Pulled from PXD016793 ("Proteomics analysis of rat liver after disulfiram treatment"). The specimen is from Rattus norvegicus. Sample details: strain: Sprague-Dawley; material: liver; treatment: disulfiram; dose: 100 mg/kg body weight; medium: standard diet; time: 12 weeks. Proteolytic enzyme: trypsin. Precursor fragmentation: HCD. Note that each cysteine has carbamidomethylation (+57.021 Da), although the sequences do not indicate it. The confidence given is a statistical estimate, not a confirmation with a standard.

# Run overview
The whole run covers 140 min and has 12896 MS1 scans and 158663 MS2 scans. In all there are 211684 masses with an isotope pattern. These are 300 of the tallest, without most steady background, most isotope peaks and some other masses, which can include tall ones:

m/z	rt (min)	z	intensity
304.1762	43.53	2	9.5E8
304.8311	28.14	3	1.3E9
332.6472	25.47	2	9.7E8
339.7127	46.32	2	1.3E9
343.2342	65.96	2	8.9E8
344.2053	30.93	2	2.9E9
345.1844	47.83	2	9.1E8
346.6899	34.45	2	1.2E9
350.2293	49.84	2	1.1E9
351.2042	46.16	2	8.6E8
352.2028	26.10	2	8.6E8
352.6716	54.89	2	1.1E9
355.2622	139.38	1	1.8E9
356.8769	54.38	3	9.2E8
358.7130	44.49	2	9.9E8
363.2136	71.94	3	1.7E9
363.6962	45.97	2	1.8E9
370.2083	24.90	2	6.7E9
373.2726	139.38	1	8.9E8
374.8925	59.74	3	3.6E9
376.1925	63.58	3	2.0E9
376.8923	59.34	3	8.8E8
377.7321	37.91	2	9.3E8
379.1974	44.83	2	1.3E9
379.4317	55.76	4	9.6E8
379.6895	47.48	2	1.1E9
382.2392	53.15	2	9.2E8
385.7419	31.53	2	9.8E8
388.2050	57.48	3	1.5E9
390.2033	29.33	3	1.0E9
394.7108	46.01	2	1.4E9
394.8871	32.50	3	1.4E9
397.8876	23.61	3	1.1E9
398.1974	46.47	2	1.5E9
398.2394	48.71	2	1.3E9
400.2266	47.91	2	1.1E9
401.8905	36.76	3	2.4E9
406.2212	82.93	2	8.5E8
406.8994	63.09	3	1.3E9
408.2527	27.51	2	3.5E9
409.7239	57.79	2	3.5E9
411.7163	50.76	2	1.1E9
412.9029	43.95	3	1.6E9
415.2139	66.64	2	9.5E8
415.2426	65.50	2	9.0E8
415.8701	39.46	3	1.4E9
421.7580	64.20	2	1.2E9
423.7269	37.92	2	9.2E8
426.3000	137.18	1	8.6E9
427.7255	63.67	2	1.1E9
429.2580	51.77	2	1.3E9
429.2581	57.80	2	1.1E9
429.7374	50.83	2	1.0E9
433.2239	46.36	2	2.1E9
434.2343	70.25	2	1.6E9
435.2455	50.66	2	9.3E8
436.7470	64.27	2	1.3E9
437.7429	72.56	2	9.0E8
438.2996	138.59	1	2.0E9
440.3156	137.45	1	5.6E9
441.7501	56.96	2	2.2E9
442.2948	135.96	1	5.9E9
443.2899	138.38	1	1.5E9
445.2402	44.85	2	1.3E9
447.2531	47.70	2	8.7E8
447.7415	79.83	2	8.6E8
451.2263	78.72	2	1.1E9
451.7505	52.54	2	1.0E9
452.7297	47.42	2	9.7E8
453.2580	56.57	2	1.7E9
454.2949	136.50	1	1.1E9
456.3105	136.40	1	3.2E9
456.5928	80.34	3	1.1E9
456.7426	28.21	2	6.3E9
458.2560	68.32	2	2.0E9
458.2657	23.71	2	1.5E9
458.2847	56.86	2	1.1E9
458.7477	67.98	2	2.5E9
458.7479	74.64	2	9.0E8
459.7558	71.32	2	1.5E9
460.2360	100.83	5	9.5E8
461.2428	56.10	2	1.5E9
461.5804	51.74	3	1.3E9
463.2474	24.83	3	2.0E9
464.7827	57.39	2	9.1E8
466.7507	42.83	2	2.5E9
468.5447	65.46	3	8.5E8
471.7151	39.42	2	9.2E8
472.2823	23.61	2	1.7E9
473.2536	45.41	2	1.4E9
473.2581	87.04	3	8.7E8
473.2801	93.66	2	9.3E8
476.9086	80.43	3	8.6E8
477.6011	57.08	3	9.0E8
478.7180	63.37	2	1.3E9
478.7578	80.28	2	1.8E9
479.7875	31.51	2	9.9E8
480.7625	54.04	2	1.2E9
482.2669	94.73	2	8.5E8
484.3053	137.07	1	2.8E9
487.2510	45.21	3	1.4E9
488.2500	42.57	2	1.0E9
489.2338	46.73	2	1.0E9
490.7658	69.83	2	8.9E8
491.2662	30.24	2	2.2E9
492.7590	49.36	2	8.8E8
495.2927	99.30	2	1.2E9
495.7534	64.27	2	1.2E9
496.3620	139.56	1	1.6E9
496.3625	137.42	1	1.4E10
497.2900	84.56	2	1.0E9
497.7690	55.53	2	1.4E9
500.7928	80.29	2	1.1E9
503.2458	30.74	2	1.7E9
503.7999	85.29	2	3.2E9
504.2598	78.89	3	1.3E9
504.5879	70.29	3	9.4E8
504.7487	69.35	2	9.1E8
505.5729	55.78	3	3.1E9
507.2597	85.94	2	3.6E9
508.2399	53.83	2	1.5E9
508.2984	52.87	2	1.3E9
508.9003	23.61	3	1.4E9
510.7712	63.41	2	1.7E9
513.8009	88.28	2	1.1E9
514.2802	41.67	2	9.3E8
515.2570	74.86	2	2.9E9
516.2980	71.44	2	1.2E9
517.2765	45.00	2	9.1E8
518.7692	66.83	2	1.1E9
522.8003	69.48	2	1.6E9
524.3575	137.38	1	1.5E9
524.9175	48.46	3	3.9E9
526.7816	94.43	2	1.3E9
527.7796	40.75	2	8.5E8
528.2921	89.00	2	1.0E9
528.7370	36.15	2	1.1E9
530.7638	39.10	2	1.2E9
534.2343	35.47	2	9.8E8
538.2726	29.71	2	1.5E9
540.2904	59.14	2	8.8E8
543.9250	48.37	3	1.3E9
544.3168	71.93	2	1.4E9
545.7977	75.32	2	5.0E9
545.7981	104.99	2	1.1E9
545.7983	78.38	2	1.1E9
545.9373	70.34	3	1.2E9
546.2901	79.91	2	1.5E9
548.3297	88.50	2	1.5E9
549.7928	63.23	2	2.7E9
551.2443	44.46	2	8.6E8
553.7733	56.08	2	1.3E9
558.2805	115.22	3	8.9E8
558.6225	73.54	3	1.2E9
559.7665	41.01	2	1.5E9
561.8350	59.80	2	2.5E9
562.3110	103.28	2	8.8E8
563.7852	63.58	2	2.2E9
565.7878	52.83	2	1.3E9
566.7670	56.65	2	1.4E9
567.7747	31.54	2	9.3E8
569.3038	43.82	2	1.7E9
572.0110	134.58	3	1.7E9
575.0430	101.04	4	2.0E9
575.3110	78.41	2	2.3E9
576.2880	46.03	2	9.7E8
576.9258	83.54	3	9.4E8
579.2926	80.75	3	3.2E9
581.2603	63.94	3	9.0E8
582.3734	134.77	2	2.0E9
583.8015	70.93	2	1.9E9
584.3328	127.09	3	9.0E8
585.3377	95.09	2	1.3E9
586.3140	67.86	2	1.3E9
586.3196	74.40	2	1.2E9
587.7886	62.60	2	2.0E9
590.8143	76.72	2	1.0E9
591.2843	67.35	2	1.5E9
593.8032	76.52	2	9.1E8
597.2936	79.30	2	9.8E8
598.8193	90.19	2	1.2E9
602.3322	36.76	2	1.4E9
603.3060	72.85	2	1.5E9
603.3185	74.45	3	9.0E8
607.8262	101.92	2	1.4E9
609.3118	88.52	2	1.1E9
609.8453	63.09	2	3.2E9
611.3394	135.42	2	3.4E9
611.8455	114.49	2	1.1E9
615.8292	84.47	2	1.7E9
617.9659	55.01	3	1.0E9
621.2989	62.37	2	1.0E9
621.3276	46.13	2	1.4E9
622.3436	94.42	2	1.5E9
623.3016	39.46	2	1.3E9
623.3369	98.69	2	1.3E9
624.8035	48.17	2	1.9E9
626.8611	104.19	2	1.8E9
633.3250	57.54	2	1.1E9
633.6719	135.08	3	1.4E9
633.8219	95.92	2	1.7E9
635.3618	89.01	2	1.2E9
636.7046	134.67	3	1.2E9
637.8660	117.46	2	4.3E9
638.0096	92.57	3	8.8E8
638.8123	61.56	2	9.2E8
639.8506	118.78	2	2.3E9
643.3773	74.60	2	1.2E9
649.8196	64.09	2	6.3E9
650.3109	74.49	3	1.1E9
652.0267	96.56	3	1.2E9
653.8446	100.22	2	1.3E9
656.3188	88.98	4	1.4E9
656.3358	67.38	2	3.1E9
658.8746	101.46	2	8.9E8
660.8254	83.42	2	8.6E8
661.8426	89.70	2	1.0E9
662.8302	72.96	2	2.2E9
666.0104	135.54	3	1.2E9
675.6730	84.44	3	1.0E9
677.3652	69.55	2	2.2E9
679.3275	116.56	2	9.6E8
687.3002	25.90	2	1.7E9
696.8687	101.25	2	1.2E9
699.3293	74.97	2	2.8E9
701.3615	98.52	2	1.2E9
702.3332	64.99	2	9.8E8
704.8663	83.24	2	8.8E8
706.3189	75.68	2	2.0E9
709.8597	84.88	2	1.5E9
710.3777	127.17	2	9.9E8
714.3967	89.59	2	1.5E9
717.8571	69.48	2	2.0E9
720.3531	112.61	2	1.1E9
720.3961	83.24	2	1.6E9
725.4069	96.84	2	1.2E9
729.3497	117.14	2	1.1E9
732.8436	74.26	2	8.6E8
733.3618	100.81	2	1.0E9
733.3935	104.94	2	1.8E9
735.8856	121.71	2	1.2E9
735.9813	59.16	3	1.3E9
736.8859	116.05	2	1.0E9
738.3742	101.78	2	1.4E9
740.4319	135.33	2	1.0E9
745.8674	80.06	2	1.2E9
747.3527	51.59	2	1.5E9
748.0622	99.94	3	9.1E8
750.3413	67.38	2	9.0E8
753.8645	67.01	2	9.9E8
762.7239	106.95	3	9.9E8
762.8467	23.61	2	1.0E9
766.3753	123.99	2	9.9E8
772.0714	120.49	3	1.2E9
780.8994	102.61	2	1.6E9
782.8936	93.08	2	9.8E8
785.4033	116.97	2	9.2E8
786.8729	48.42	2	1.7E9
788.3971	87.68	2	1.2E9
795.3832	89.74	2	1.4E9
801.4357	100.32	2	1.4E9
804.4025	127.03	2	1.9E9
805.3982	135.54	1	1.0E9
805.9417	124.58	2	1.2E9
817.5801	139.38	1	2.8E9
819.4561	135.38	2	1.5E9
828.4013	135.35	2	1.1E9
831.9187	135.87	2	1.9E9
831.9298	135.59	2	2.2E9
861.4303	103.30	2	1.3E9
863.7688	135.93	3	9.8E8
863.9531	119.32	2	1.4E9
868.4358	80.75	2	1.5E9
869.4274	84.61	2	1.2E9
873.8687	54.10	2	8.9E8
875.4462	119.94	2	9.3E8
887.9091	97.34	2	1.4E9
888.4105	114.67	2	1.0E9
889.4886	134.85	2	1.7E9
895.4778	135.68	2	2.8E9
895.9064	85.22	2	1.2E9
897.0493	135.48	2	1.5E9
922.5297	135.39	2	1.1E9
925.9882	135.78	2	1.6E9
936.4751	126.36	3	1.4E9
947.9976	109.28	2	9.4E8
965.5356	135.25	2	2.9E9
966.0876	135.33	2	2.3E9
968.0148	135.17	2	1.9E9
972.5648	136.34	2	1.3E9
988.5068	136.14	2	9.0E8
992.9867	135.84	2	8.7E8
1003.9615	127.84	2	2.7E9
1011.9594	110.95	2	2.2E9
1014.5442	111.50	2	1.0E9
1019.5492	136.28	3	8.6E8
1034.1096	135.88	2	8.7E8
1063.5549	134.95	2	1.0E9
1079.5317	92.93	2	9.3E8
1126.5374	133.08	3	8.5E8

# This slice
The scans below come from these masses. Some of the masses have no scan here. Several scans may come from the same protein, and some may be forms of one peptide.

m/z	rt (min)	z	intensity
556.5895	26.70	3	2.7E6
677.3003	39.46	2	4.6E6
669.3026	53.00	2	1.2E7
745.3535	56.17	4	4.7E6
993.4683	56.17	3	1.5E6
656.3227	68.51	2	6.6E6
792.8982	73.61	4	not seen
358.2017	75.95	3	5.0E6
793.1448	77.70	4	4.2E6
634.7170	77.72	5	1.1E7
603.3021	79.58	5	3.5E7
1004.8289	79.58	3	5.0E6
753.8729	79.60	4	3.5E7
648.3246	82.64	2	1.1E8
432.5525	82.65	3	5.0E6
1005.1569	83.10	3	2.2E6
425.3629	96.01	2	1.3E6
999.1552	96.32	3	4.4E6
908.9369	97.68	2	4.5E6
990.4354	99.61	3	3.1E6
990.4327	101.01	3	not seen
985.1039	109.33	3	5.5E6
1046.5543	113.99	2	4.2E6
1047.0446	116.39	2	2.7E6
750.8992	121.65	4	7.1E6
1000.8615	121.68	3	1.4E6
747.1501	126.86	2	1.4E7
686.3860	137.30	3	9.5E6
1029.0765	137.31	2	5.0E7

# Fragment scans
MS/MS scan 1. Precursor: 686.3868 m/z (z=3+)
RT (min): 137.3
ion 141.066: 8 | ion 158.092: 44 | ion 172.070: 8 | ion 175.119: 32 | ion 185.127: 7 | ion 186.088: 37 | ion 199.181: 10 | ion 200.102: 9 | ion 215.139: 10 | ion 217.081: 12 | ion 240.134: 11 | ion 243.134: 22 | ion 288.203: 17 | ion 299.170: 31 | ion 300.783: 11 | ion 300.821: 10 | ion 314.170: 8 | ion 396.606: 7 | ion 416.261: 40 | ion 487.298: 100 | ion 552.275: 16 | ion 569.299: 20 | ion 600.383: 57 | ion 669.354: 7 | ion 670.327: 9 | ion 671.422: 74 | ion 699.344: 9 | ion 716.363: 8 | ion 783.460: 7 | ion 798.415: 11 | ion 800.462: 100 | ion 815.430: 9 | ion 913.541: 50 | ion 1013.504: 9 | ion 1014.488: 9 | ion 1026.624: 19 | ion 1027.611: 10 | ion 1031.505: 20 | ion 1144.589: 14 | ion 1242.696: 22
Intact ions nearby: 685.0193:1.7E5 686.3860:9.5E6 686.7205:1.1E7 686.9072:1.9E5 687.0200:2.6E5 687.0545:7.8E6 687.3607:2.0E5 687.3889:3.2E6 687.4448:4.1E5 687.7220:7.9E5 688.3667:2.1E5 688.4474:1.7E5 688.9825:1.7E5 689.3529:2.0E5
Best hit: NALGNVFVSELLEALAQLR
How sure: firm
Protein: Enoyl Coenzyme A hydratase domain containing 2 (Predicted), isoform CRA_a (Echdc2, A6JYU2)
Annotation: 158.09: a2, 172.07: internal GN, 175.12: y1, 185.13: internal AL, 186.09: b2, 200.10: internal AQ, 215.14: internal EL-CO, 217.08: internal SE, 243.13: internal EL, 288.20: y2, 299.17: b3, 314.17: internal LEA, 416.26: y3, 487.30: y4, 552.28: b6-NH3, 569.30: b6, 600.38: y5, 671.42: y6, 699.34: b7-NH3, 716.36: b7, 798.42: b8-NH3, 800.46: y7, 815.43: b8, 913.54: y8, 1013.50: b10-H2O, 1014.49: b10-NH3, 1026.62: y9, 1031.51: b10, 1144.59: b11, 1242.70: y11

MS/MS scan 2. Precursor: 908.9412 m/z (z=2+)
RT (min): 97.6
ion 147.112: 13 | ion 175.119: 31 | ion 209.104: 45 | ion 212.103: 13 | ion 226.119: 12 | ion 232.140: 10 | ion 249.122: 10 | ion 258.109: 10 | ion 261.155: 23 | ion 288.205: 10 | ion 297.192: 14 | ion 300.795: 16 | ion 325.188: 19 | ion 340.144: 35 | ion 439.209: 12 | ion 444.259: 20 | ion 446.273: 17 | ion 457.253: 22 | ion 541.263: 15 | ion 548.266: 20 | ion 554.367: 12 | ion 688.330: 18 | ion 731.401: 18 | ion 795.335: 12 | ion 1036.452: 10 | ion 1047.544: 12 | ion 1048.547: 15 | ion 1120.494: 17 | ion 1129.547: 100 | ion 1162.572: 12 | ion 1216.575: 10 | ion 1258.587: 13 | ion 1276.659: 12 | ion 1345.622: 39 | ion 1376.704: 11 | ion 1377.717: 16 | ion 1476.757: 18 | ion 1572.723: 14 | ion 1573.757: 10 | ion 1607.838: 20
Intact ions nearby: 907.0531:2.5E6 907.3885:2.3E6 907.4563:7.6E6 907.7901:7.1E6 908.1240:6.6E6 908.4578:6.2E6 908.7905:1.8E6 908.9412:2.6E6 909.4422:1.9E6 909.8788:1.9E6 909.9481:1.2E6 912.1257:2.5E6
Best hit: FPGGLSEPGEDIGDTAVR
How sure: good
Protein: Nucleoside diphosphate-linked moiety X motif 6 (Nudt6, P70563)
Annotation: 175.12: y1, 212.10: internal PGG, 325.19: internal PGGL, 446.27: y4, 541.26: internal PGGLSE, 688.33: b7, 731.40: y7, 1129.55: y11, 1258.59: y12, 1345.62: y13

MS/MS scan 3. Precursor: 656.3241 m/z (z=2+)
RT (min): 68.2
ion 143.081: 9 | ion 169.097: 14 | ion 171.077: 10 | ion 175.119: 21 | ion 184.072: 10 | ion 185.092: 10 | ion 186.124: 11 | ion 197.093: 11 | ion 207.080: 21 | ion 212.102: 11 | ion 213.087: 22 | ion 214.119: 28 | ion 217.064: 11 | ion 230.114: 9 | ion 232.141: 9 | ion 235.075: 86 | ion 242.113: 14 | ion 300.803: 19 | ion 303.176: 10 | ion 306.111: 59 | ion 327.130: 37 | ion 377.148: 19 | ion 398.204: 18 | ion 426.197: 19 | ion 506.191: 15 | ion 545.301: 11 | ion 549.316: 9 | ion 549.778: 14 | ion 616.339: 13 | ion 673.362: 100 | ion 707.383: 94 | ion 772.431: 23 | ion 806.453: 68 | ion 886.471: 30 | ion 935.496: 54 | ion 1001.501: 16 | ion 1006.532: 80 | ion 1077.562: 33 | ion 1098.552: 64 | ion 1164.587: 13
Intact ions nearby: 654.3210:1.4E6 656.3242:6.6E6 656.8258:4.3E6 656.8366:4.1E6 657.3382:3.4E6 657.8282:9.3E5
Best hit: M(ox)SAAEVGTFVQR
How sure: firm
Protein: Enoyl Coenzyme A hydratase domain containing 2 (Predicted), isoform CRA_a (Echdc2, A6JYU2)
Annotation: 143.08: internal AA, 171.08: b2-CH4SO, 175.12: y1, 207.08: a2, 212.10: internal SAA-H2O, 217.06: b2-H2O, 230.11: internal SAA, 235.08: b2, 242.11: b3-CH4SO, 303.18: y2, 306.11: b3, 377.15: b4, 506.19: b5, 549.32: y4, 707.38: y6, 806.45: y7, 935.50: y8, 1006.53: y9, 1077.56: y10, 1164.59: y11

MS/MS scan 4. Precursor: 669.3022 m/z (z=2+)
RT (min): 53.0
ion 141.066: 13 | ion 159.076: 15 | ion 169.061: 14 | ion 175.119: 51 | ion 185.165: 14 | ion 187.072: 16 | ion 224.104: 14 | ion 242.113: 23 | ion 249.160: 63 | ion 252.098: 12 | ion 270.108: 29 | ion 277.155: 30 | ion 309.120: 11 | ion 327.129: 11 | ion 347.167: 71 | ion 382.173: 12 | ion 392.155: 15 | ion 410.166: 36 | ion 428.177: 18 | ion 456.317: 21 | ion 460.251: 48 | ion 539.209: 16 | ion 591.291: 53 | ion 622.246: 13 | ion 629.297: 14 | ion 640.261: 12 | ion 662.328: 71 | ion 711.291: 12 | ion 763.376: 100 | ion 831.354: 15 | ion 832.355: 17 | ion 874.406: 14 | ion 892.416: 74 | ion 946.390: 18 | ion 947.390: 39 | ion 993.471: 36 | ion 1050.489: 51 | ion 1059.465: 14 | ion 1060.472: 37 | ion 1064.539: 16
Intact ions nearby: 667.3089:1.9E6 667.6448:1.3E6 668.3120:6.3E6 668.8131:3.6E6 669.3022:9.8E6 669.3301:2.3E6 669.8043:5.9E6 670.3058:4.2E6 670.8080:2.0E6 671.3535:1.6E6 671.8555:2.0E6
Best hit: EGTGTETAMIGDR
How sure: firm
Protein: Peptidyl-prolyl cis-trans isomerase FKBP4 (Fkbp4, Q9QVC8)
Annotation: 159.08: a2, 169.06: b2-H2O, 175.12: y1, 187.07: b2, 270.11: b3-H2O, 327.13: b4-H2O, 347.17: y3, 428.18: b5-H2O, 460.25: y4, 591.29: y5, 662.33: y6, 763.38: y7, 874.41: y8-H2O, 892.42: y8, 993.47: y9, 1050.49: y10

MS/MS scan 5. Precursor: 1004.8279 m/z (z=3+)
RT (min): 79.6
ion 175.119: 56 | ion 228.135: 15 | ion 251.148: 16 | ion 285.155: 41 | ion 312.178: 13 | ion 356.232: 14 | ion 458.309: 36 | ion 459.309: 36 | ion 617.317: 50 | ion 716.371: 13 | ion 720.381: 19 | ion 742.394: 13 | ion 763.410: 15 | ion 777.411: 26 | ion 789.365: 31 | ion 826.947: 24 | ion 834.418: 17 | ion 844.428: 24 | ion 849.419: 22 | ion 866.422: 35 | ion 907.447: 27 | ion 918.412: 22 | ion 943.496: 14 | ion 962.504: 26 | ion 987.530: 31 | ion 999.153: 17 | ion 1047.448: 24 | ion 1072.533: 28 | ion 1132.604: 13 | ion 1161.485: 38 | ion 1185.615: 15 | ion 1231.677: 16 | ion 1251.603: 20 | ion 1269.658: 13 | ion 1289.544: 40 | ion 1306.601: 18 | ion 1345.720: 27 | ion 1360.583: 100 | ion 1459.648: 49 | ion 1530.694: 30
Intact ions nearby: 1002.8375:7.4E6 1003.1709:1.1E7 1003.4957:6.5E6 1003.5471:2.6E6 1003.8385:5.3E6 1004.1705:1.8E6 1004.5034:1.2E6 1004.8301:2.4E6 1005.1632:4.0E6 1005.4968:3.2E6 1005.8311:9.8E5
Best hit: LNGVQAHELGLVNHAVAQNEEGDAAYHR
How sure: firm
Protein: Enoyl Coenzyme A hydratase domain containing 2 (Predicted), isoform CRA_a (Echdc2, A6JYU2)
Annotation: 175.12: y1, 228.14: b2, 285.16: b3, 312.18: y2, 617.32: y5, 720.38: b7, 777.41: b15++, 789.37: y7, 826.95: b16++, 849.42: b8, 918.41: y8, 962.50: b9, 999.15: precursor-NH3+++, 1047.45: y9, 1132.60: b11, 1161.49: y10, 1231.68: b12, 1289.54: y11, 1306.60: y24-NH3++, 1345.72: b13, 1360.58: y12, 1459.65: y13, 1530.69: y14

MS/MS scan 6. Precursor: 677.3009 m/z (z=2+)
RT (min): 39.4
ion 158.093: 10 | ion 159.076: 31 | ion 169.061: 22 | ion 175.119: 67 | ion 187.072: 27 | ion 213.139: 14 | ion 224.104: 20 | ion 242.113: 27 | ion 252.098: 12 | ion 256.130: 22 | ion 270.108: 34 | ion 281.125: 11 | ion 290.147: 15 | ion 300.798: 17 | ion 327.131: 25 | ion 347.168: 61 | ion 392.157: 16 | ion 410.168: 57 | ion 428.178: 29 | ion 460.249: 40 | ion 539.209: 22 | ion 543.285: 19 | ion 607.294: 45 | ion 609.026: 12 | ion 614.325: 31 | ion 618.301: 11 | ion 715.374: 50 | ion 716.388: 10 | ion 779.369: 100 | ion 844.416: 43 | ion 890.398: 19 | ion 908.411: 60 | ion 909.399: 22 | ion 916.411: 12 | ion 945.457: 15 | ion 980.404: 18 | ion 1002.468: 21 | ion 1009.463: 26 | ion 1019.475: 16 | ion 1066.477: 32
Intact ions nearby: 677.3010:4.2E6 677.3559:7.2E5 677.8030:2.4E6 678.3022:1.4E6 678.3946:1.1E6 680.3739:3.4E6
Compared with scan 4, the neutral mass is about 16.00 Da heavier. Shared peaks include scan 4's b2, y1, y3 and y4. Moved by the same mass: scan 4's y5 to 607.29, y7 to 779.37, y8 to 908.41, y9 to 1009.46, y10 to 1066.48.
Best hit: EGTGTETAM(ox)IGDR
How sure: firm
Protein: Peptidyl-prolyl cis-trans isomerase FKBP4 (Fkbp4, Q9QVC8)
Annotation: 158.09: y1-NH3, 159.08: a2, 169.06: b2-H2O, 175.12: y1, 187.07: b2, 270.11: b3-H2O, 290.15: y2, 327.13: b4-H2O, 347.17: y3, 428.18: b5-H2O, 460.25: y4, 543.29: y5-CH4SO, 607.29: y5, 614.33: y6-CH4SO, 715.37: y7-CH4SO, 779.37: y7, 844.42: y8-CH4SO, 890.40: y8-H2O, 908.41: y8, 945.46: y9-CH4SO, 1009.46: y9, 1066.48: y10

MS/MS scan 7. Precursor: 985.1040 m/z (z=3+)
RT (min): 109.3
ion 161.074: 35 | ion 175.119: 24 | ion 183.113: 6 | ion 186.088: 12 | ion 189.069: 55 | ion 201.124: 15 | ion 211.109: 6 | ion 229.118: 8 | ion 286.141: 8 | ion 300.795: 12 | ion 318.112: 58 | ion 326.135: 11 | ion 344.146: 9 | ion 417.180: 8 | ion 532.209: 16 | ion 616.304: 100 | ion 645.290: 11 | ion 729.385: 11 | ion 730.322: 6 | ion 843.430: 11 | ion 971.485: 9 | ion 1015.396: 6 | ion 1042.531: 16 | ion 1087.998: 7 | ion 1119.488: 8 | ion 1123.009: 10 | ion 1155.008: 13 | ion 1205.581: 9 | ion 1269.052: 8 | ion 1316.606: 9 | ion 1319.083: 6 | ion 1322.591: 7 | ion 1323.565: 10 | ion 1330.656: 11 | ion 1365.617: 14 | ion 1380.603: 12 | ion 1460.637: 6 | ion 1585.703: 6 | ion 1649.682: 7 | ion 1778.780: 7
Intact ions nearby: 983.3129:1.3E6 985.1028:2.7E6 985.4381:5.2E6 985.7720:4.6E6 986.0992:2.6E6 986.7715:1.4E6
Best hit: GMEVDIASGMAIEHM(ox)CYAQNIPTQDR
How sure: fair
Also possible: GMEVDIASGM(ox)AIEHMCYAQNIPTQDR - speculative
Protein: Enoyl Coenzyme A hydratase domain containing 2 (Predicted), isoform CRA_a (Echdc2, A6JYU2)
Annotation (best match): 161.07: a2, 175.12: y1, 189.07: b2, 201.12: internal EV-CO, 211.11: internal EV-H2O, 229.12: internal EV, 318.11: b3, 326.14: internal EVD-H2O, 344.15: internal EVD, 417.18: b4, 532.21: b5, 616.30: y5, 645.29: b6, 729.39: y6, 843.43: y7, 971.49: y8, 1042.53: y9, 1119.49: y19++, 1123.01: y20-CH4SO++, 1155.01: y20++, 1205.58: y10, 1269.05: y22++, 1323.57: b24-H2O++, 1365.62: y11

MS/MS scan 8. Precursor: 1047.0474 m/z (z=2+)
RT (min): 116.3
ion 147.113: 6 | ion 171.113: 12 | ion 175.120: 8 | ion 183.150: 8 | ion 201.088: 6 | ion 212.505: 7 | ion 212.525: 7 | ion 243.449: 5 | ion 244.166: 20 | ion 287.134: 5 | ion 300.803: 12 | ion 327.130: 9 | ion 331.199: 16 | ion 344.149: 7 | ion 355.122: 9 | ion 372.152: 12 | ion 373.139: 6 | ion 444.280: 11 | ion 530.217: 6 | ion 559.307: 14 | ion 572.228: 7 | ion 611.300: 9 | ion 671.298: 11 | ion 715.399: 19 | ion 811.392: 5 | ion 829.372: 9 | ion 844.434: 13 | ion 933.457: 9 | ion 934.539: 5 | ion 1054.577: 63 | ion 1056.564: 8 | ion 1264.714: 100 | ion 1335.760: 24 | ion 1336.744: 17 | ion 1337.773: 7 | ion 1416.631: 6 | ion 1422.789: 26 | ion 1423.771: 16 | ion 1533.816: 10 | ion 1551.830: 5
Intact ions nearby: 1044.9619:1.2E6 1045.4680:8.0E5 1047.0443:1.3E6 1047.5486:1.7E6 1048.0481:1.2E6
Best hit: VAEN(deam)GAQSAPLPLEGVDISPK
How sure: tentative
Also possible: VAENGAQ(deam)SAPLPLEGVDISPK - tentative
Protein: Peptidyl-prolyl cis-trans isomerase FKBP4 (Fkbp4, Q9QVC8)
Annotation (best match): 147.11: y1, 171.11: b2, 201.09: internal AE, 244.17: y2, 287.13: internal AQS, 331.20: y3, 372.15: internal N(deam)GAQ, 373.14: internal AEN(deam)G, 444.28: y4, 559.31: y5, 611.30: internal PLEGVD, 671.30: b7, 715.40: y7, 829.37: b9, 844.43: y8, 1054.58: y10, 1264.71: y12, 1335.76: y13, 1422.79: y14, 1533.82: y15-NH3

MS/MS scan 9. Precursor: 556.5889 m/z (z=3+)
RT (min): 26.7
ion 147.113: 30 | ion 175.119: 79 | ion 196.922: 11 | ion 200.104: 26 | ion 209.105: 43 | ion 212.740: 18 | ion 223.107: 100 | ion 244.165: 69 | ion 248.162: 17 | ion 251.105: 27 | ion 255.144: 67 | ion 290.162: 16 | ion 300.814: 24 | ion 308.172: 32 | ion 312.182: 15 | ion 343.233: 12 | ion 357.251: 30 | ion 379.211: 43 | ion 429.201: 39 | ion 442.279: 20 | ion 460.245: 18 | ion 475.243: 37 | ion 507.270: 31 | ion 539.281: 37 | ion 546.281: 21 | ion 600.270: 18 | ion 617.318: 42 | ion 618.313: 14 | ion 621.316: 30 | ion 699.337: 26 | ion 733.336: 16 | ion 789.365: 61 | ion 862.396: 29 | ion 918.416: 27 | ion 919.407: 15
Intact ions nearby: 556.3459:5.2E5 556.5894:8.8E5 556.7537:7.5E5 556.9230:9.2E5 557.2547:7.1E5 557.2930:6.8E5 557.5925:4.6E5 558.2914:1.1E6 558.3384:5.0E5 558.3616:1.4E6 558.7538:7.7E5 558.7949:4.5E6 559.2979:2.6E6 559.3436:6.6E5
Compared with scan 5, this peptide measures about 1344.72 Da lighter. The peaks in common include that scan's y1, y2, y5, y7 and y8.
Best hit: HAVAQNEEGDAAYHR
How sure: firm
Protein: Enoyl Coenzyme A hydratase domain containing 2 (Predicted), isoform CRA_a (Echdc2, A6JYU2)
Annotation: 175.12: y1, 200.10: internal AQ, 209.11: b2, 290.16: b3-H2O, 308.17: b3, 312.18: y2, 379.21: b4, 475.24: y3, 507.27: b5, 546.28: y4, 617.32: y5, 621.32: b6, 733.34: b7-NH3, 789.37: y7, 918.42: y8, 919.41: b9-NH3

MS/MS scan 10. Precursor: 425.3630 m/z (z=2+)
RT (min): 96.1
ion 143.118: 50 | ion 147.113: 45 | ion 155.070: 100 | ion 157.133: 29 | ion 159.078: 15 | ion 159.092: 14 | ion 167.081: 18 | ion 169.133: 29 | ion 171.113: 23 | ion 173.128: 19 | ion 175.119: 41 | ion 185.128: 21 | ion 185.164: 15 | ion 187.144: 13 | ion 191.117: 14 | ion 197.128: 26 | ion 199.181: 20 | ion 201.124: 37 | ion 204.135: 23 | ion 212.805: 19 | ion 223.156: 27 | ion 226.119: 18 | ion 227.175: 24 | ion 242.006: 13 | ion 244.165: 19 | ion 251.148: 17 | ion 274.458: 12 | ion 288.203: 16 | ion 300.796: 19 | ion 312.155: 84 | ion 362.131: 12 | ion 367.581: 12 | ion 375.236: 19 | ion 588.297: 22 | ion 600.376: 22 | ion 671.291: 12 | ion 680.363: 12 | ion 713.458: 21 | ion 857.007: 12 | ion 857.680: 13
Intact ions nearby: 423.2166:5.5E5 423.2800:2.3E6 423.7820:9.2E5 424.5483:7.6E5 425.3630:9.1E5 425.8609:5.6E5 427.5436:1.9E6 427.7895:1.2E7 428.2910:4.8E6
Best hit: no reliable match

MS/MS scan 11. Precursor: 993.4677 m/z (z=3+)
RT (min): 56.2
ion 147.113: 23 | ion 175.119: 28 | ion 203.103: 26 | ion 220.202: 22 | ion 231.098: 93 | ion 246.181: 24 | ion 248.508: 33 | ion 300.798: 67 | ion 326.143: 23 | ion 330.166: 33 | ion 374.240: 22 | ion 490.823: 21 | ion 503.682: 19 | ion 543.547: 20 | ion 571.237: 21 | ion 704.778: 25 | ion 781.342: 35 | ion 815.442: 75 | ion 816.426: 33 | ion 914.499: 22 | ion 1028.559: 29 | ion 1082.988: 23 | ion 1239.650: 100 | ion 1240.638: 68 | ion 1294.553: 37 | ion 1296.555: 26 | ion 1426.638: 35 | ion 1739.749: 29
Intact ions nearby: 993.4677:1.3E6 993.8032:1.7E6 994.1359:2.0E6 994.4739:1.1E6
Best hit: TEVAAGDHPTDAEMKGEPNNVAGNQAQVK
How sure: good
Protein: Peptidyl-prolyl cis-trans isomerase FKBP4 (Fkbp4, Q9QVC8)
Annotation: 147.11: y1, 203.10: a2, 231.10: b2, 246.18: y2, 330.17: b3, 374.24: y3, 781.34: b8, 815.44: y8, 914.50: y9, 1028.56: y10, 1239.65: y12, 1294.55: b13, 1739.75: b17

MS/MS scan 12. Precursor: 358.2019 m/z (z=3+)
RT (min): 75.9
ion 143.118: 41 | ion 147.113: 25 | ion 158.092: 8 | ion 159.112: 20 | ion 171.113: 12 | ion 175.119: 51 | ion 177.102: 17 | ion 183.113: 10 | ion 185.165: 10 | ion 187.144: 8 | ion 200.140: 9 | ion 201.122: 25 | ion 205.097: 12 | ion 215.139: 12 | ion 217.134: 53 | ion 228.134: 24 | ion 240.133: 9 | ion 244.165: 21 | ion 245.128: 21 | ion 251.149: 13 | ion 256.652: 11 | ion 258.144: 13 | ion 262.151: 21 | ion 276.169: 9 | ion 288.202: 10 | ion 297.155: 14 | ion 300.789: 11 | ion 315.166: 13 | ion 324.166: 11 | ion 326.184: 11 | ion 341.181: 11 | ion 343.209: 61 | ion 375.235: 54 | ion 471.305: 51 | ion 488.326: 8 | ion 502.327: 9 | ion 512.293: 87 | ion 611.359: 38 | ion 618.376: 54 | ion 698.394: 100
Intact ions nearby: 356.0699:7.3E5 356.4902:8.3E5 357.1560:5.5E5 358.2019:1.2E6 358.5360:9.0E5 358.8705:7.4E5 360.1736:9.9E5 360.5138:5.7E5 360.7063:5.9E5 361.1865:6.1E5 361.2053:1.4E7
Best hit: FGGISVHLSR
How sure: firm
Protein: Nucleoside diphosphate-linked moiety X motif 6 (Nudt6, P70563)
Annotation: 143.12: internal GI-CO, 158.09: y1-NH3, 171.11: internal GI, 175.12: y1, 177.10: a2, 183.11: internal IS-H2O, 201.12: internal IS, 205.10: b2, 228.13: internal GGI, 240.13: internal GIS-H2O, 251.15: internal HL, 256.65: y4++, 258.14: internal GIS, 262.15: y2, 315.17: internal GGIS, 324.17: internal SVH, 375.24: y3, 512.29: y4, 611.36: y5, 698.39: y6

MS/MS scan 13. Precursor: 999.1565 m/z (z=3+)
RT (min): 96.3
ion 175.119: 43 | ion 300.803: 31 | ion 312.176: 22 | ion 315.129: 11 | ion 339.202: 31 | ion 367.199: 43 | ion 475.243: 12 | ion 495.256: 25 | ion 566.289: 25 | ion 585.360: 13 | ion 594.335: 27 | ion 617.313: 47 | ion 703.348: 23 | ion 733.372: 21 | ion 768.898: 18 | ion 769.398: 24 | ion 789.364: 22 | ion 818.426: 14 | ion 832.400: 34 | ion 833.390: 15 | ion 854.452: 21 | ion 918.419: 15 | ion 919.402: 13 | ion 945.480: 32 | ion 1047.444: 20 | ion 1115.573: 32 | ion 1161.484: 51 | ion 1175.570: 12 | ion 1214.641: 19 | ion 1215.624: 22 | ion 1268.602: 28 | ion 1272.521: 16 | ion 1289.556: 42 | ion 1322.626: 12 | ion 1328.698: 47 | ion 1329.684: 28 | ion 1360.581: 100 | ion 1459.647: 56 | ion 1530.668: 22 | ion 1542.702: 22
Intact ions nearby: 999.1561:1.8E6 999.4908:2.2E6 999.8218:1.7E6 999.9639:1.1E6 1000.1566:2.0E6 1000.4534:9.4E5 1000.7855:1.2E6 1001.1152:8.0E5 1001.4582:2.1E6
Against scan 5, the neutral mass is about 17.01 Da lighter. Shared peaks include scan 5's y7, y8, y9, y10, y11, y12, y13 and y14. Shifted by that mass: that scan's b8 to 832.40, b9 to 945.48, b11 to 1115.57, b12 to 1214.64, b13 to 1328.70.
Best hit: LN(-nh3)GVQAHELGLVNHAVAQNEEGDAAYHR
How sure: fair
Protein: Enoyl Coenzyme A hydratase domain containing 2 (Predicted), isoform CRA_a (Echdc2, A6JYU2), if the peptide is right
Annotation: 175.12: y1, 312.18: y2, 315.13: internal GDAA, 339.20: a4, 367.20: b4, 475.24: y3, 495.26: b5, 566.29: b6, 617.31: y5, 703.35: b7, 733.37: b14++, 768.90: b15++, 769.40: b15++ isotope, 789.36: y7, 818.43: b16++, 832.40: b8, 918.42: y8, 945.48: b9, 1047.44: y9, 1115.57: b11, 1161.48: y10, 1214.64: b12, 1272.52: y11-NH3, 1289.56: y11, 1328.70: b13, 1360.58: y12, 1459.65: y13, 1530.67: y14

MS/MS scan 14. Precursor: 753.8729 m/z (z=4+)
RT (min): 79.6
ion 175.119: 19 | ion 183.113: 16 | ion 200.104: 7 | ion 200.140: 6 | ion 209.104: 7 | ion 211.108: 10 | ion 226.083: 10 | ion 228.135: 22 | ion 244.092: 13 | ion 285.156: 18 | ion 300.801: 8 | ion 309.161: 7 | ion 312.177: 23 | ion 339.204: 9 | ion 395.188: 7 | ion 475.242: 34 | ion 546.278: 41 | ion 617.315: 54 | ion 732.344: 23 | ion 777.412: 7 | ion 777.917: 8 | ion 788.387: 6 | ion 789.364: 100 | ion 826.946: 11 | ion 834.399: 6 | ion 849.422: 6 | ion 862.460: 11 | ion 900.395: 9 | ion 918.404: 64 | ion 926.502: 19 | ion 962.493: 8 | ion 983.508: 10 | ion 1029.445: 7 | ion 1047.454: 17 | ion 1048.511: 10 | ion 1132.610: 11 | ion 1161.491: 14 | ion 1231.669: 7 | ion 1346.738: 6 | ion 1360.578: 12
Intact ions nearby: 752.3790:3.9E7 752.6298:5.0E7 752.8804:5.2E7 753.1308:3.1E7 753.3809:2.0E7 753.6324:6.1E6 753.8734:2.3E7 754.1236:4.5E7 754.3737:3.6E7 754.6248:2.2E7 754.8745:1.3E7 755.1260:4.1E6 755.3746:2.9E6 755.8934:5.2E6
The same neutral mass as scan 5, at another charge and at about the same time. Shared peaks include that scan's y1, y2, y5, y7, y8, y9, y10 and y12.
Best hit: LNGVQAHELGLVNHAVAQNEEGDAAYHR
How sure: firm
Protein: Enoyl Coenzyme A hydratase domain containing 2 (Predicted), isoform CRA_a (Echdc2, A6JYU2)
Annotation: 175.12: y1, 200.10: internal QA, 200.14: a2, 209.10: internal AH, 211.11: b2-NH3, 226.08: internal NE-H2O, 228.14: b2, 244.09: internal NE, 285.16: b3, 309.16: y5++, 312.18: y2, 395.19: y7++, 475.24: y3, 546.28: y4, 617.32: y5, 732.34: y6, 777.41: b15++, 777.92: b15++ isotope, 789.36: y7, 826.95: b16++, 834.40: y23+++, 849.42: b8, 862.46: b17++, 900.40: y8-H2O, 918.40: y8, 926.50: b18++, 962.49: b9, 983.51: b19++, 1029.45: y9-H2O, 1047.45: y9, 1132.61: b11, 1161.49: y10, 1231.67: b12, 1360.58: y12

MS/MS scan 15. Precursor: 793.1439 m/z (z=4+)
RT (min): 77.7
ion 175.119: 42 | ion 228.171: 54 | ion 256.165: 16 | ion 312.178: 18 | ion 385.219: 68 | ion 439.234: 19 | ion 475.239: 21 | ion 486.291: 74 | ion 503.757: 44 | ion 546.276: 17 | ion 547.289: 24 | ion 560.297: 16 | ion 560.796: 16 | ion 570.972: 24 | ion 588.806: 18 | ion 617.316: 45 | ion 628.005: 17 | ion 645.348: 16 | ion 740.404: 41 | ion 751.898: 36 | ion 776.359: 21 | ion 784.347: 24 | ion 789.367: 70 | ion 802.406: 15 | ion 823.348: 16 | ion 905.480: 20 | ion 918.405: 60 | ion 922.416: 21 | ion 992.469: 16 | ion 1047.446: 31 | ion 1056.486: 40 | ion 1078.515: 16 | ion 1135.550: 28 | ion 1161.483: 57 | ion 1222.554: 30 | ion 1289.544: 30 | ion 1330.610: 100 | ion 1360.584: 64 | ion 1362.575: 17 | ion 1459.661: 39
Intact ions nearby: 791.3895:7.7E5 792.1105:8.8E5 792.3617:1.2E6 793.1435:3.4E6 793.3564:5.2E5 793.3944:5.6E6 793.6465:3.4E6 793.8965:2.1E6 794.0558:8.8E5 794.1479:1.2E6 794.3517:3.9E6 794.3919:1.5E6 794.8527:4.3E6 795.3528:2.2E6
Relative to scan 14, the neutral mass is about 157.08 Da heavier. Recurring here: that scan's y3, y4, y5, y7, y8, y9, y10 and y12. Shifted by that mass, divided by the ion's charge: scan 14's b2 to 385.22 (b3 here), b16++ to 905.48 (b17++ here).
Best hit: RLN(deam)GVQAHELGLVNHAVAQNEEGDAAYHR
How sure: good
Protein: Enoyl Coenzyme A hydratase domain containing 2 (Predicted), isoform CRA_a (Echdc2, A6JYU2)
Annotation: 175.12: y1, 312.18: y2, 385.22: b3, 439.23: b8++, 475.24: y3, 503.76: b9++, 546.28: y4, 547.29: b15+++, 560.30: b10++, 560.80: b10++ isotope, 570.97: b16+++, 588.81: b11++, 617.32: y5, 645.35: b12++, 740.40: b7, 751.90: b14++, 789.37: y7, 905.48: b17++, 918.41: y8, 1047.45: y9, 1161.48: y10, 1289.54: y11, 1360.58: y12, 1459.66: y13

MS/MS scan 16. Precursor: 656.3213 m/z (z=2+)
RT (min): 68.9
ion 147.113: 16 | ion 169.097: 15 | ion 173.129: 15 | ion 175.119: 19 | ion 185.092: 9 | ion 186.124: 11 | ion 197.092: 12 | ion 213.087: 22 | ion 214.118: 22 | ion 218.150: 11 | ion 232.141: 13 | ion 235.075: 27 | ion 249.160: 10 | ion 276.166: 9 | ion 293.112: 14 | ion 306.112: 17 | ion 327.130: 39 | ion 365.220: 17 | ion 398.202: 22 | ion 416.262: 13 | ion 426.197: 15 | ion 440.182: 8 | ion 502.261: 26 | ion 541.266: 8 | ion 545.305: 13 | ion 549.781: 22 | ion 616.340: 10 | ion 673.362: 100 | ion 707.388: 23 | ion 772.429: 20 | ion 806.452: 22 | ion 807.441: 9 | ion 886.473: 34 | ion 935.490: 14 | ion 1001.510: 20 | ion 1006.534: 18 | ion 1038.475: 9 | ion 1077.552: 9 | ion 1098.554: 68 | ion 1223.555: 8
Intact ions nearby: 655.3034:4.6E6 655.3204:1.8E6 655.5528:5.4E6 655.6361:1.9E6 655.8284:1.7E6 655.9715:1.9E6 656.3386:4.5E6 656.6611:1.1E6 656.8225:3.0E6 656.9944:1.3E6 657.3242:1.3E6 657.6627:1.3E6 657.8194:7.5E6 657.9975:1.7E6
Same precursor as scan 3. Shared peaks include that scan's b2, b3, y1, y6, y7, y8 and y9.
Best hit: M(ox)SAAEVGTFVQR
How sure: firm
Protein: Enoyl Coenzyme A hydratase domain containing 2 (Predicted), isoform CRA_a (Echdc2, A6JYU2)
Annotation: 175.12: y1, 235.08: b2, 306.11: b3, 541.27: b6-CH4SO, 707.39: y6, 806.45: y7, 935.49: y8, 1006.53: y9

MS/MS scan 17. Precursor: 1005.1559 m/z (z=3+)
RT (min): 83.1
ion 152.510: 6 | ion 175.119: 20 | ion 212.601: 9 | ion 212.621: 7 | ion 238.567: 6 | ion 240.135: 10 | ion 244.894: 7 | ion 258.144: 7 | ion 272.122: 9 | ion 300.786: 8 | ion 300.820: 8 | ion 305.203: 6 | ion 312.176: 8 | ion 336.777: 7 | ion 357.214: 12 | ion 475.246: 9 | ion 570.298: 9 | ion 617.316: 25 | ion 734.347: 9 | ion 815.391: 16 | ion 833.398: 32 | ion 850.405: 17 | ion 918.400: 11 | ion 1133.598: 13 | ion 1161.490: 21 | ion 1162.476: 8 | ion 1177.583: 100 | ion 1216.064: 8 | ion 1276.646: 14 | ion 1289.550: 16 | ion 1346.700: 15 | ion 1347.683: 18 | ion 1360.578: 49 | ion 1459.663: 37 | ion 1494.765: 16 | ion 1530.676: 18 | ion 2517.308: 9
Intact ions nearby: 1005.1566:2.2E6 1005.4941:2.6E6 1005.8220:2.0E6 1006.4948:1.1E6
Relative to scan 14, the neutral mass is about 0.98 Da heavier. Recurring here: that scan's y1, y2, y3, y5, y8, y10 and y12. Moved by the same mass: scan 14's b8 to 850.41, b11 to 1133.60.
Best hit: LN(deam)GVQAHELGLVNHAVAQNEEGDAAYHR
How sure: fair
Protein: Enoyl Coenzyme A hydratase domain containing 2 (Predicted), isoform CRA_a (Echdc2, A6JYU2), if the peptide is right
Annotation: 175.12: y1, 258.14: a3, 272.12: internal N(deam)GV, 312.18: y2, 475.25: y3, 617.32: y5, 850.41: b8, 918.40: y8, 1133.60: b11, 1161.49: y10, 1289.55: y11, 1346.70: b13, 1360.58: y12, 1459.66: y13, 1530.68: y14

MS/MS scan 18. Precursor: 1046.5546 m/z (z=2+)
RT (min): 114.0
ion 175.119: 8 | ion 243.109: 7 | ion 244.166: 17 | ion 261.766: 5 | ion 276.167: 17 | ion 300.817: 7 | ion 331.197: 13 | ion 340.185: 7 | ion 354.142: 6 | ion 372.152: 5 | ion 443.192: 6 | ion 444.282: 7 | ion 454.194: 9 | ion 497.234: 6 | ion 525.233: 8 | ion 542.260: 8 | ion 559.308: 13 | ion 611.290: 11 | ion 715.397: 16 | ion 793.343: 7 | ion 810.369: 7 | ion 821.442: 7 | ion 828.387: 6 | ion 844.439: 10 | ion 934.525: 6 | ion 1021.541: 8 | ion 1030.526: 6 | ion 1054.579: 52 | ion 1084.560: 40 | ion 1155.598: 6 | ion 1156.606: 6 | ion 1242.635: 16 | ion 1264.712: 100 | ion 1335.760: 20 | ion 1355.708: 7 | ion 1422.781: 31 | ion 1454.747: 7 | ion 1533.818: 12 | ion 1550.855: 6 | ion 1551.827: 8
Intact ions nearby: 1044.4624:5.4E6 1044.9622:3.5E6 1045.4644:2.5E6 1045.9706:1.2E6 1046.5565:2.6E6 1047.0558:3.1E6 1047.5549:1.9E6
Best hit: VAENGAQSAPLPLEGVDISPK
How sure: firm
Protein: Peptidyl-prolyl cis-trans isomerase FKBP4 (Fkbp4, Q9QVC8)
Annotation: 243.11: internal NGA, 244.17: y2, 331.20: y3, 340.19: internal PLE, 372.15: internal AENG, 444.28: y4, 454.19: b5-NH3, 525.23: b6-NH3, 542.26: b6, 559.31: y5, 715.40: y7, 810.37: b9-H2O, 828.39: b9, 844.44: y8, 1054.58: y10, 1264.71: y12, 1335.76: y13, 1422.78: y14, 1550.86: y15
Probable co-eluting peptide: IKHPTYCYEMNM(ox)VVLSAPAVESELSPR, 3+, precursor 1046.51. Ions: 175.12: y1, 1084.56: y10, 1155.60: y11, 1242.64: y12, 1355.71: y13

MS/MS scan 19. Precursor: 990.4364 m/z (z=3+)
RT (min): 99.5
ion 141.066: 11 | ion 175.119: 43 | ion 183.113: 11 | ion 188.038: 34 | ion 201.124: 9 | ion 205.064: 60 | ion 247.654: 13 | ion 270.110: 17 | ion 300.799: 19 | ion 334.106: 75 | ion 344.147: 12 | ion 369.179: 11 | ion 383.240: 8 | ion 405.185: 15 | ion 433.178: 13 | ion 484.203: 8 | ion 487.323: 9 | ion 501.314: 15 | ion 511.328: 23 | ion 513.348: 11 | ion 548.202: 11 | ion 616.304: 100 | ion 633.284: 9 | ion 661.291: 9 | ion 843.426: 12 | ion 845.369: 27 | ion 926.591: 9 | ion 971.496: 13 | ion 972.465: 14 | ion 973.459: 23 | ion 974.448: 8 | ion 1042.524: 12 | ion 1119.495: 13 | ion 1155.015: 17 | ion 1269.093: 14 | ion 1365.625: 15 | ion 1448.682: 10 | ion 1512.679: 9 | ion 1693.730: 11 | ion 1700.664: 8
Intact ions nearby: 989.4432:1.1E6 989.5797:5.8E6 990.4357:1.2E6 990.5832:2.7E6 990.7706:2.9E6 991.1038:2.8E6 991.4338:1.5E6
Best hit: GM(ox)EVDIASGMAIEHM(ox)CYAQNIPTQDR
How sure: fair
Also possible: GM(ox)EVDIASGM(ox)AIEHMCYAQNIPTQDR - speculative
Protein: Enoyl Coenzyme A hydratase domain containing 2 (Predicted), isoform CRA_a (Echdc2, A6JYU2)
Annotation (best match): 141.07: b2-CH4SO, 175.12: y1, 205.06: b2, 270.11: b3-CH4SO, 334.11: b3, 344.15: internal EVD, 369.18: b4-CH4SO, 433.18: b4, 484.20: b5-CH4SO, 548.20: b5, 616.30: y5, 661.29: b6, 843.43: y7, 971.50: y8, 1042.52: y9, 1119.50: y19++, 1155.02: y20++, 1365.63: y11, 1512.68: y12

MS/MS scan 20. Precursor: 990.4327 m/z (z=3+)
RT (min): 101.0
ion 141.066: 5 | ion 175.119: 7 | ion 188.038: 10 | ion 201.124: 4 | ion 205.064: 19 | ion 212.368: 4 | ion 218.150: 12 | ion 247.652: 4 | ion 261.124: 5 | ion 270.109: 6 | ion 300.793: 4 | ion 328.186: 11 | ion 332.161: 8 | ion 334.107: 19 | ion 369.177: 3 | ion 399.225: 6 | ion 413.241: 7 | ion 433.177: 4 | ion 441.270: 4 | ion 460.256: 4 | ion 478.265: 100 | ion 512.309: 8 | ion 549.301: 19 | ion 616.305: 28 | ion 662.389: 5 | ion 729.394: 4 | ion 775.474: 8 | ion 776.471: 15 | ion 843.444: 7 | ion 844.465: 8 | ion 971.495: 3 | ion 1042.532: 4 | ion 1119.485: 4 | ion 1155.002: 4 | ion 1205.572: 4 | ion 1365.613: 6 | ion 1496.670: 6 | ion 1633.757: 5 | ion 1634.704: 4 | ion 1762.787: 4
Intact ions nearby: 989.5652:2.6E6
Best hit: GM(ox)EVDIASGM(ox)AIEHMCYAQNIPTQDR
How sure: good
Protein: Enoyl Coenzyme A hydratase domain containing 2 (Predicted), isoform CRA_a (Echdc2, A6JYU2)
Annotation: 141.07: b2-CH4SO, 175.12: y1, 205.06: b2, 270.11: b3-CH4SO, 328.19: internal VDI, 334.11: b3, 369.18: b4-CH4SO, 399.23: internal VDIA, 433.18: b4, 616.31: y5, 729.39: y6, 843.44: y7, 971.50: y8, 1042.53: y9, 1119.49: y19++, 1155.00: y20++, 1205.57: y10, 1365.61: y11, 1496.67: y12, 1762.79: y14

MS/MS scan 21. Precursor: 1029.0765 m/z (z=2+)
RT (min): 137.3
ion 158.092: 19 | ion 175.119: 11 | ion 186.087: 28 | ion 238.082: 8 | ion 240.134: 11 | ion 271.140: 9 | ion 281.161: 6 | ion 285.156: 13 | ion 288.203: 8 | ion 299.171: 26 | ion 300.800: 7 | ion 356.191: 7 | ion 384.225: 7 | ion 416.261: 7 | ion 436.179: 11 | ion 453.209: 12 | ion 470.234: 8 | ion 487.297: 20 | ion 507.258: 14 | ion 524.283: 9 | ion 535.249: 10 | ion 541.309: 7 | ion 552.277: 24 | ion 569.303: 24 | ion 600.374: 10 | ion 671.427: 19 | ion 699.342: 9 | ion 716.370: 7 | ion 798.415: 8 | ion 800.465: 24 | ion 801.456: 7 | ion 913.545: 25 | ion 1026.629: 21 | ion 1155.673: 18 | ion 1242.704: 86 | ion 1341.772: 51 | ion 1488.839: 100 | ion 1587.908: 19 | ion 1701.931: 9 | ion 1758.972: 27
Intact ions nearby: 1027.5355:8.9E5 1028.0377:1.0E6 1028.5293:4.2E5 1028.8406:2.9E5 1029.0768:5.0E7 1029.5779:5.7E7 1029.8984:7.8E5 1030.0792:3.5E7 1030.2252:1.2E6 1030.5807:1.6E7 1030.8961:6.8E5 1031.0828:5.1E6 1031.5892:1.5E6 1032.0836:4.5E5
Same neutral mass as scan 1, in a different charge state and at about the same time. Shared peaks include that scan's y1, y2, y3, y4, y7, y8, y9 and y11.
Best hit: NALGNVFVSELLEALAQLR
How sure: firm
Protein: Enoyl Coenzyme A hydratase domain containing 2 (Predicted), isoform CRA_a (Echdc2, A6JYU2)
Annotation: 158.09: a2, 175.12: y1, 186.09: b2, 271.14: internal GNV, 281.16: b3-H2O, 285.16: internal LGN, 288.20: y2, 299.17: b3, 356.19: b4, 384.23: internal LGNV, 416.26: y3, 453.21: b5-NH3, 470.23: b5, 487.30: y4, 541.31: a6, 552.28: b6-NH3, 569.30: b6, 699.34: b7-NH3, 716.37: b7, 798.42: b8-NH3, 800.47: y7, 913.55: y8, 1026.63: y9, 1155.67: y10, 1242.70: y11, 1341.77: y12, 1488.84: y13, 1587.91: y14, 1758.97: y16

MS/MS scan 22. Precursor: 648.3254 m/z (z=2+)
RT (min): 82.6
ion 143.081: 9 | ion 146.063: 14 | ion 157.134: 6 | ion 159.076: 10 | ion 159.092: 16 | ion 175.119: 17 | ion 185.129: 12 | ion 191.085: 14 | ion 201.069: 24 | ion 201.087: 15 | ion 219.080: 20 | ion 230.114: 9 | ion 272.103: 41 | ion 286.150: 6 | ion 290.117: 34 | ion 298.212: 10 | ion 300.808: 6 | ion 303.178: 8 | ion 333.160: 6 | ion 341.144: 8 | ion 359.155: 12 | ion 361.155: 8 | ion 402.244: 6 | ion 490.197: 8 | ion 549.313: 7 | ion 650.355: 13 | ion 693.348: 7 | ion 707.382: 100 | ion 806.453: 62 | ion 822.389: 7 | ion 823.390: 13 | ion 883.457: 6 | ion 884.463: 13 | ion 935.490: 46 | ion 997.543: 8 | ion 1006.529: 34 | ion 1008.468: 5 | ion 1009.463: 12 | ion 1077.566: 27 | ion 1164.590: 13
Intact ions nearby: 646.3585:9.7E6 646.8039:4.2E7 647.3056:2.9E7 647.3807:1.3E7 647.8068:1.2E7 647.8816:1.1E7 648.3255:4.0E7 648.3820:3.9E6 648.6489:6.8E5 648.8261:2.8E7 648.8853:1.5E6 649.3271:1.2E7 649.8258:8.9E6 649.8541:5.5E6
Against scan 16, the neutral mass is about 15.99 Da lighter. The peaks in common include that scan's y1, y6, y7, y8 and y9. Moved by the same mass: that scan's b2 to 219.08, b3 to 290.12.
Best hit: MSAAEVGTFVQR
How sure: firm
Protein: Enoyl Coenzyme A hydratase domain containing 2 (Predicted), isoform CRA_a (Echdc2, A6JYU2)
Annotation: 143.08: internal AA, 159.08: internal SA, 175.12: y1, 191.09: a2, 201.07: b2-H2O, 201.09: internal AE, 219.08: b2, 230.11: internal SAA, 272.10: b3-H2O, 286.15: y2-NH3, 290.12: b3, 303.18: y2, 333.16: a4, 359.16: internal SAAE, 361.16: b4, 402.24: y3, 490.20: b5, 549.31: y4, 650.36: y5, 707.38: y6, 806.45: y7, 935.49: y8, 1006.53: y9, 1077.57: y10, 1164.59: y11

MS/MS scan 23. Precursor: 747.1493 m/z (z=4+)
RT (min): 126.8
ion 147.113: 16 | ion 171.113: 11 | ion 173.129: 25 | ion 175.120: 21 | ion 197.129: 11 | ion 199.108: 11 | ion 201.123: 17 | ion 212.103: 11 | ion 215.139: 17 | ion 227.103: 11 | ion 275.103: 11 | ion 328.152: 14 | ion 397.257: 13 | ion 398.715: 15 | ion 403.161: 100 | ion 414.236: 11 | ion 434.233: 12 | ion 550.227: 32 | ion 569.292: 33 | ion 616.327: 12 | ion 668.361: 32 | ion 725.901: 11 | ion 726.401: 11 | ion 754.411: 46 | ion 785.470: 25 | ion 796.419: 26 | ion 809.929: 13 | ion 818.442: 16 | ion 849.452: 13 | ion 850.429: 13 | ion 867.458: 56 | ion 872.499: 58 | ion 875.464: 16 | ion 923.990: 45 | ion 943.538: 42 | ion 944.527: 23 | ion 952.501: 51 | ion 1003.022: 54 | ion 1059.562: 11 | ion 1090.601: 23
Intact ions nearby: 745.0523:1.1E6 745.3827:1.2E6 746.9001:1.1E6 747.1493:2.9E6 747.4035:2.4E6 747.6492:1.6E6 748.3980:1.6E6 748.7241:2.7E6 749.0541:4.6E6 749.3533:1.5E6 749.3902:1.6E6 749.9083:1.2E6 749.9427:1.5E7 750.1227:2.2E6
Best hit: TPEIQVQALTGPNQGITEILMNRPHAR with an M+1 precursor
How sure: good
Protein: Enoyl Coenzyme A hydratase domain containing 2 (Predicted), isoform CRA_a (Echdc2, A6JYU2)
Annotation: 171.11: a2, 175.12: y1, 197.13: internal LT-H2O, 199.11: b2, 212.10: internal PN, 215.14: internal LT, 227.10: internal PE, 328.15: b3, 414.24: internal QALT, 569.29: b5, 616.33: y16+++, 668.36: b6, 725.90: y12++, 726.40: y12++ isotope, 754.41: y13++, 796.42: b7, 809.93: y14-NH3++, 818.44: y14++, 849.45: b8-H2O, 850.43: b8-NH3, 867.46: b8, 875.46: y15++, 923.99: y16++, 952.50: y17++, 1003.02: y18++, 1059.56: y19++, 1090.60: y9-NH3

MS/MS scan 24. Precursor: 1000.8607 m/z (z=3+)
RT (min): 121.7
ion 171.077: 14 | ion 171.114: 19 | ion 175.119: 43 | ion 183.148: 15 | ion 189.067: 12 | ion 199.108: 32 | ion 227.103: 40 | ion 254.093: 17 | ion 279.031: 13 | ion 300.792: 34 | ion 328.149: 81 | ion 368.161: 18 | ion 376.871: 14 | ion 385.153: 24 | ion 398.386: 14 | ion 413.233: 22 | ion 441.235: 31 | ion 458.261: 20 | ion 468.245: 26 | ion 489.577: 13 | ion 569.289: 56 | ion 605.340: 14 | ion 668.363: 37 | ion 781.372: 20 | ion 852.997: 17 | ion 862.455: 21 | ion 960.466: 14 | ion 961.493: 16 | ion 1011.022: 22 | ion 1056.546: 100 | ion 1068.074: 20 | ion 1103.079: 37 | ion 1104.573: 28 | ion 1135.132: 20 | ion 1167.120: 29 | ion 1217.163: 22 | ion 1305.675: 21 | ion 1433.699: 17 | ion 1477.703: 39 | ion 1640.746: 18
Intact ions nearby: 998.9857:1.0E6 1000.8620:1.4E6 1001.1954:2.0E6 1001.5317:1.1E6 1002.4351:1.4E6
Best hit: TPEIQVQALTGPNQGITEILM(ox)NRPHAR
How sure: good
Protein: Enoyl Coenzyme A hydratase domain containing 2 (Predicted), isoform CRA_a (Echdc2, A6JYU2)
Annotation: 171.11: a2, 175.12: y1, 199.11: b2, 328.15: b3, 441.24: b4, 468.25: internal PEIQ, 569.29: b5, 668.36: b6, 1011.02: y18++, 1103.08: y20++, 1167.12: y21++

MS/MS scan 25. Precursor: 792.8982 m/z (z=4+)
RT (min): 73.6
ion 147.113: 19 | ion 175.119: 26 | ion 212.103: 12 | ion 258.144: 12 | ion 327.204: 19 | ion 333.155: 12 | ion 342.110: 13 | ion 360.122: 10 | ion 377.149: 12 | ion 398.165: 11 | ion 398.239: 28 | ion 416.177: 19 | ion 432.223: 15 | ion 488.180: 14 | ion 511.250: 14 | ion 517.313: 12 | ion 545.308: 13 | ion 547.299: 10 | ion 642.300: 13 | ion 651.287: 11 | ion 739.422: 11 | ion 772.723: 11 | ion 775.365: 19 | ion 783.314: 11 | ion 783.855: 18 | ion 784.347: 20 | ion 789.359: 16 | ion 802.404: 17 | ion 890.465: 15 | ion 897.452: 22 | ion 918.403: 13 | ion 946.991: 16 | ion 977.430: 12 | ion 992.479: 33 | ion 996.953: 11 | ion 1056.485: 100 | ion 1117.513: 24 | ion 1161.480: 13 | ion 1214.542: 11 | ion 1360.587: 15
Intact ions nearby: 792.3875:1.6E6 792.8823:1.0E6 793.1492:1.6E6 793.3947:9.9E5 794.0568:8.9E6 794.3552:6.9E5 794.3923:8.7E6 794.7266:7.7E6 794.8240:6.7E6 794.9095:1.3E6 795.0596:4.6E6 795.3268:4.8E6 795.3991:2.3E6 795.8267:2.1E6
Compared with scan 15, the neutral mass is about 0.98 Da lighter. The peaks in common include that scan's y1, y7, y8, y10 and y12. Shifted by that mass: that scan's b7 to 739.42.
Best hit: RLNGVQAHELGLVNHAVAQNEEGDAAYHR
How sure: tentative
Protein: Enoyl Coenzyme A hydratase domain containing 2 (Predicted), isoform CRA_a (Echdc2, A6JYU2), if the peptide is right
Annotation: 175.12: y1, 739.42: b7, 789.36: y7, 918.40: y8, 1161.48: y10, 1360.59: y12

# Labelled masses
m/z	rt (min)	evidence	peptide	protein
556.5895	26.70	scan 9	HAVAQNEEGDAAYHR	Echdc2
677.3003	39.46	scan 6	EGTGTETAM(ox)IGDR	Fkbp4
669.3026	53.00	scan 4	EGTGTETAMIGDR	Fkbp4
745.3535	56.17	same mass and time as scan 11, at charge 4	TEVAAGDHPTDAEMKGEPNNVAGNQAQVK	Fkbp4
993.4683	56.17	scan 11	TEVAAGDHPTDAEMKGEPNNVAGNQAQVK	Fkbp4
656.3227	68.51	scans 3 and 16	M(ox)SAAEVGTFVQR	Echdc2
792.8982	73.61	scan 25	RLNGVQAHELGLVNHAVAQNEEGDAAYHR (uncertain)	Echdc2, if the peptide is right
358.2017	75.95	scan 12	FGGISVHLSR	Nudt6
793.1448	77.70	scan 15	RLN(deam)GVQAHELGLVNHAVAQNEEGDAAYHR	Echdc2
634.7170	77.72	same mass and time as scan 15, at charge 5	RLN(deam)GVQAHELGLVNHAVAQNEEGDAAYHR	Echdc2
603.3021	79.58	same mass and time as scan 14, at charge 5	LNGVQAHELGLVNHAVAQNEEGDAAYHR	Echdc2
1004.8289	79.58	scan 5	LNGVQAHELGLVNHAVAQNEEGDAAYHR	Echdc2
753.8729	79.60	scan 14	LNGVQAHELGLVNHAVAQNEEGDAAYHR	Echdc2
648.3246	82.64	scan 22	MSAAEVGTFVQR	Echdc2
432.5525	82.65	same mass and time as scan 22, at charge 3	MSAAEVGTFVQR	Echdc2
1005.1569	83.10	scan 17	LN(deam)GVQAHELGLVNHAVAQNEEGDAAYHR (uncertain)	Echdc2, if the peptide is right
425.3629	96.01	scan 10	unknown	-
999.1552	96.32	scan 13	LN(-nh3)GVQAHELGLVNHAVAQNEEGDAAYHR (uncertain)	Echdc2, if the peptide is right
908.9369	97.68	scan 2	FPGGLSEPGEDIGDTAVR	Nudt6
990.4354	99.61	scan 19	GM(ox)EVDIASGMAIEHM(ox)CYAQNIPTQDR (site uncertain)	Echdc2
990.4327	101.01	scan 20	GM(ox)EVDIASGM(ox)AIEHMCYAQNIPTQDR	Echdc2
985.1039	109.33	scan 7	GMEVDIASGMAIEHM(ox)CYAQNIPTQDR (site uncertain)	Echdc2
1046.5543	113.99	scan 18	VAENGAQSAPLPLEGVDISPK	Fkbp4
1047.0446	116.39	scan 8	VAEN(deam)GAQSAPLPLEGVDISPK (site uncertain)	Fkbp4
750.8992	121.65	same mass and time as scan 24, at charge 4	TPEIQVQALTGPNQGITEILM(ox)NRPHAR	Echdc2
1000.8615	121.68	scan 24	TPEIQVQALTGPNQGITEILM(ox)NRPHAR	Echdc2
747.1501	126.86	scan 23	TPEIQVQALTGPNQGITEILMNRPHAR with an M+1 precursor	Echdc2
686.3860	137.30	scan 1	NALGNVFVSELLEALAQLR	Echdc2
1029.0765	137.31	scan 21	NALGNVFVSELLEALAQLR	Echdc2

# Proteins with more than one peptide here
- Scans 1, 3, 5, 7, 9, 14, 15, 16, 19, 20, 21, 22, 23 and 24: 7 peptides of Enoyl Coenzyme A hydratase domain containing 2 (Predicted), isoform CRA_a (Echdc2, A6JYU2). These scans cover residues 31-76, 106-117, 199-227 and 253-278 of its 296 residues. Scans 13, 17 and 25 may belong here too.
- Scans 2 and 12: 2 peptides of Nucleoside diphosphate-linked moiety X motif 6 (Nudt6, P70563). These scans cover residues 50-59 and 170-187 of its 313 residues.
- Scans 4, 6, 8, 11 and 18: 3 peptides of Peptidyl-prolyl cis-trans isomerase FKBP4 (Fkbp4, Q9QVC8). These scans cover residues 8-28, 40-52 and 427-455 of its 458 residues.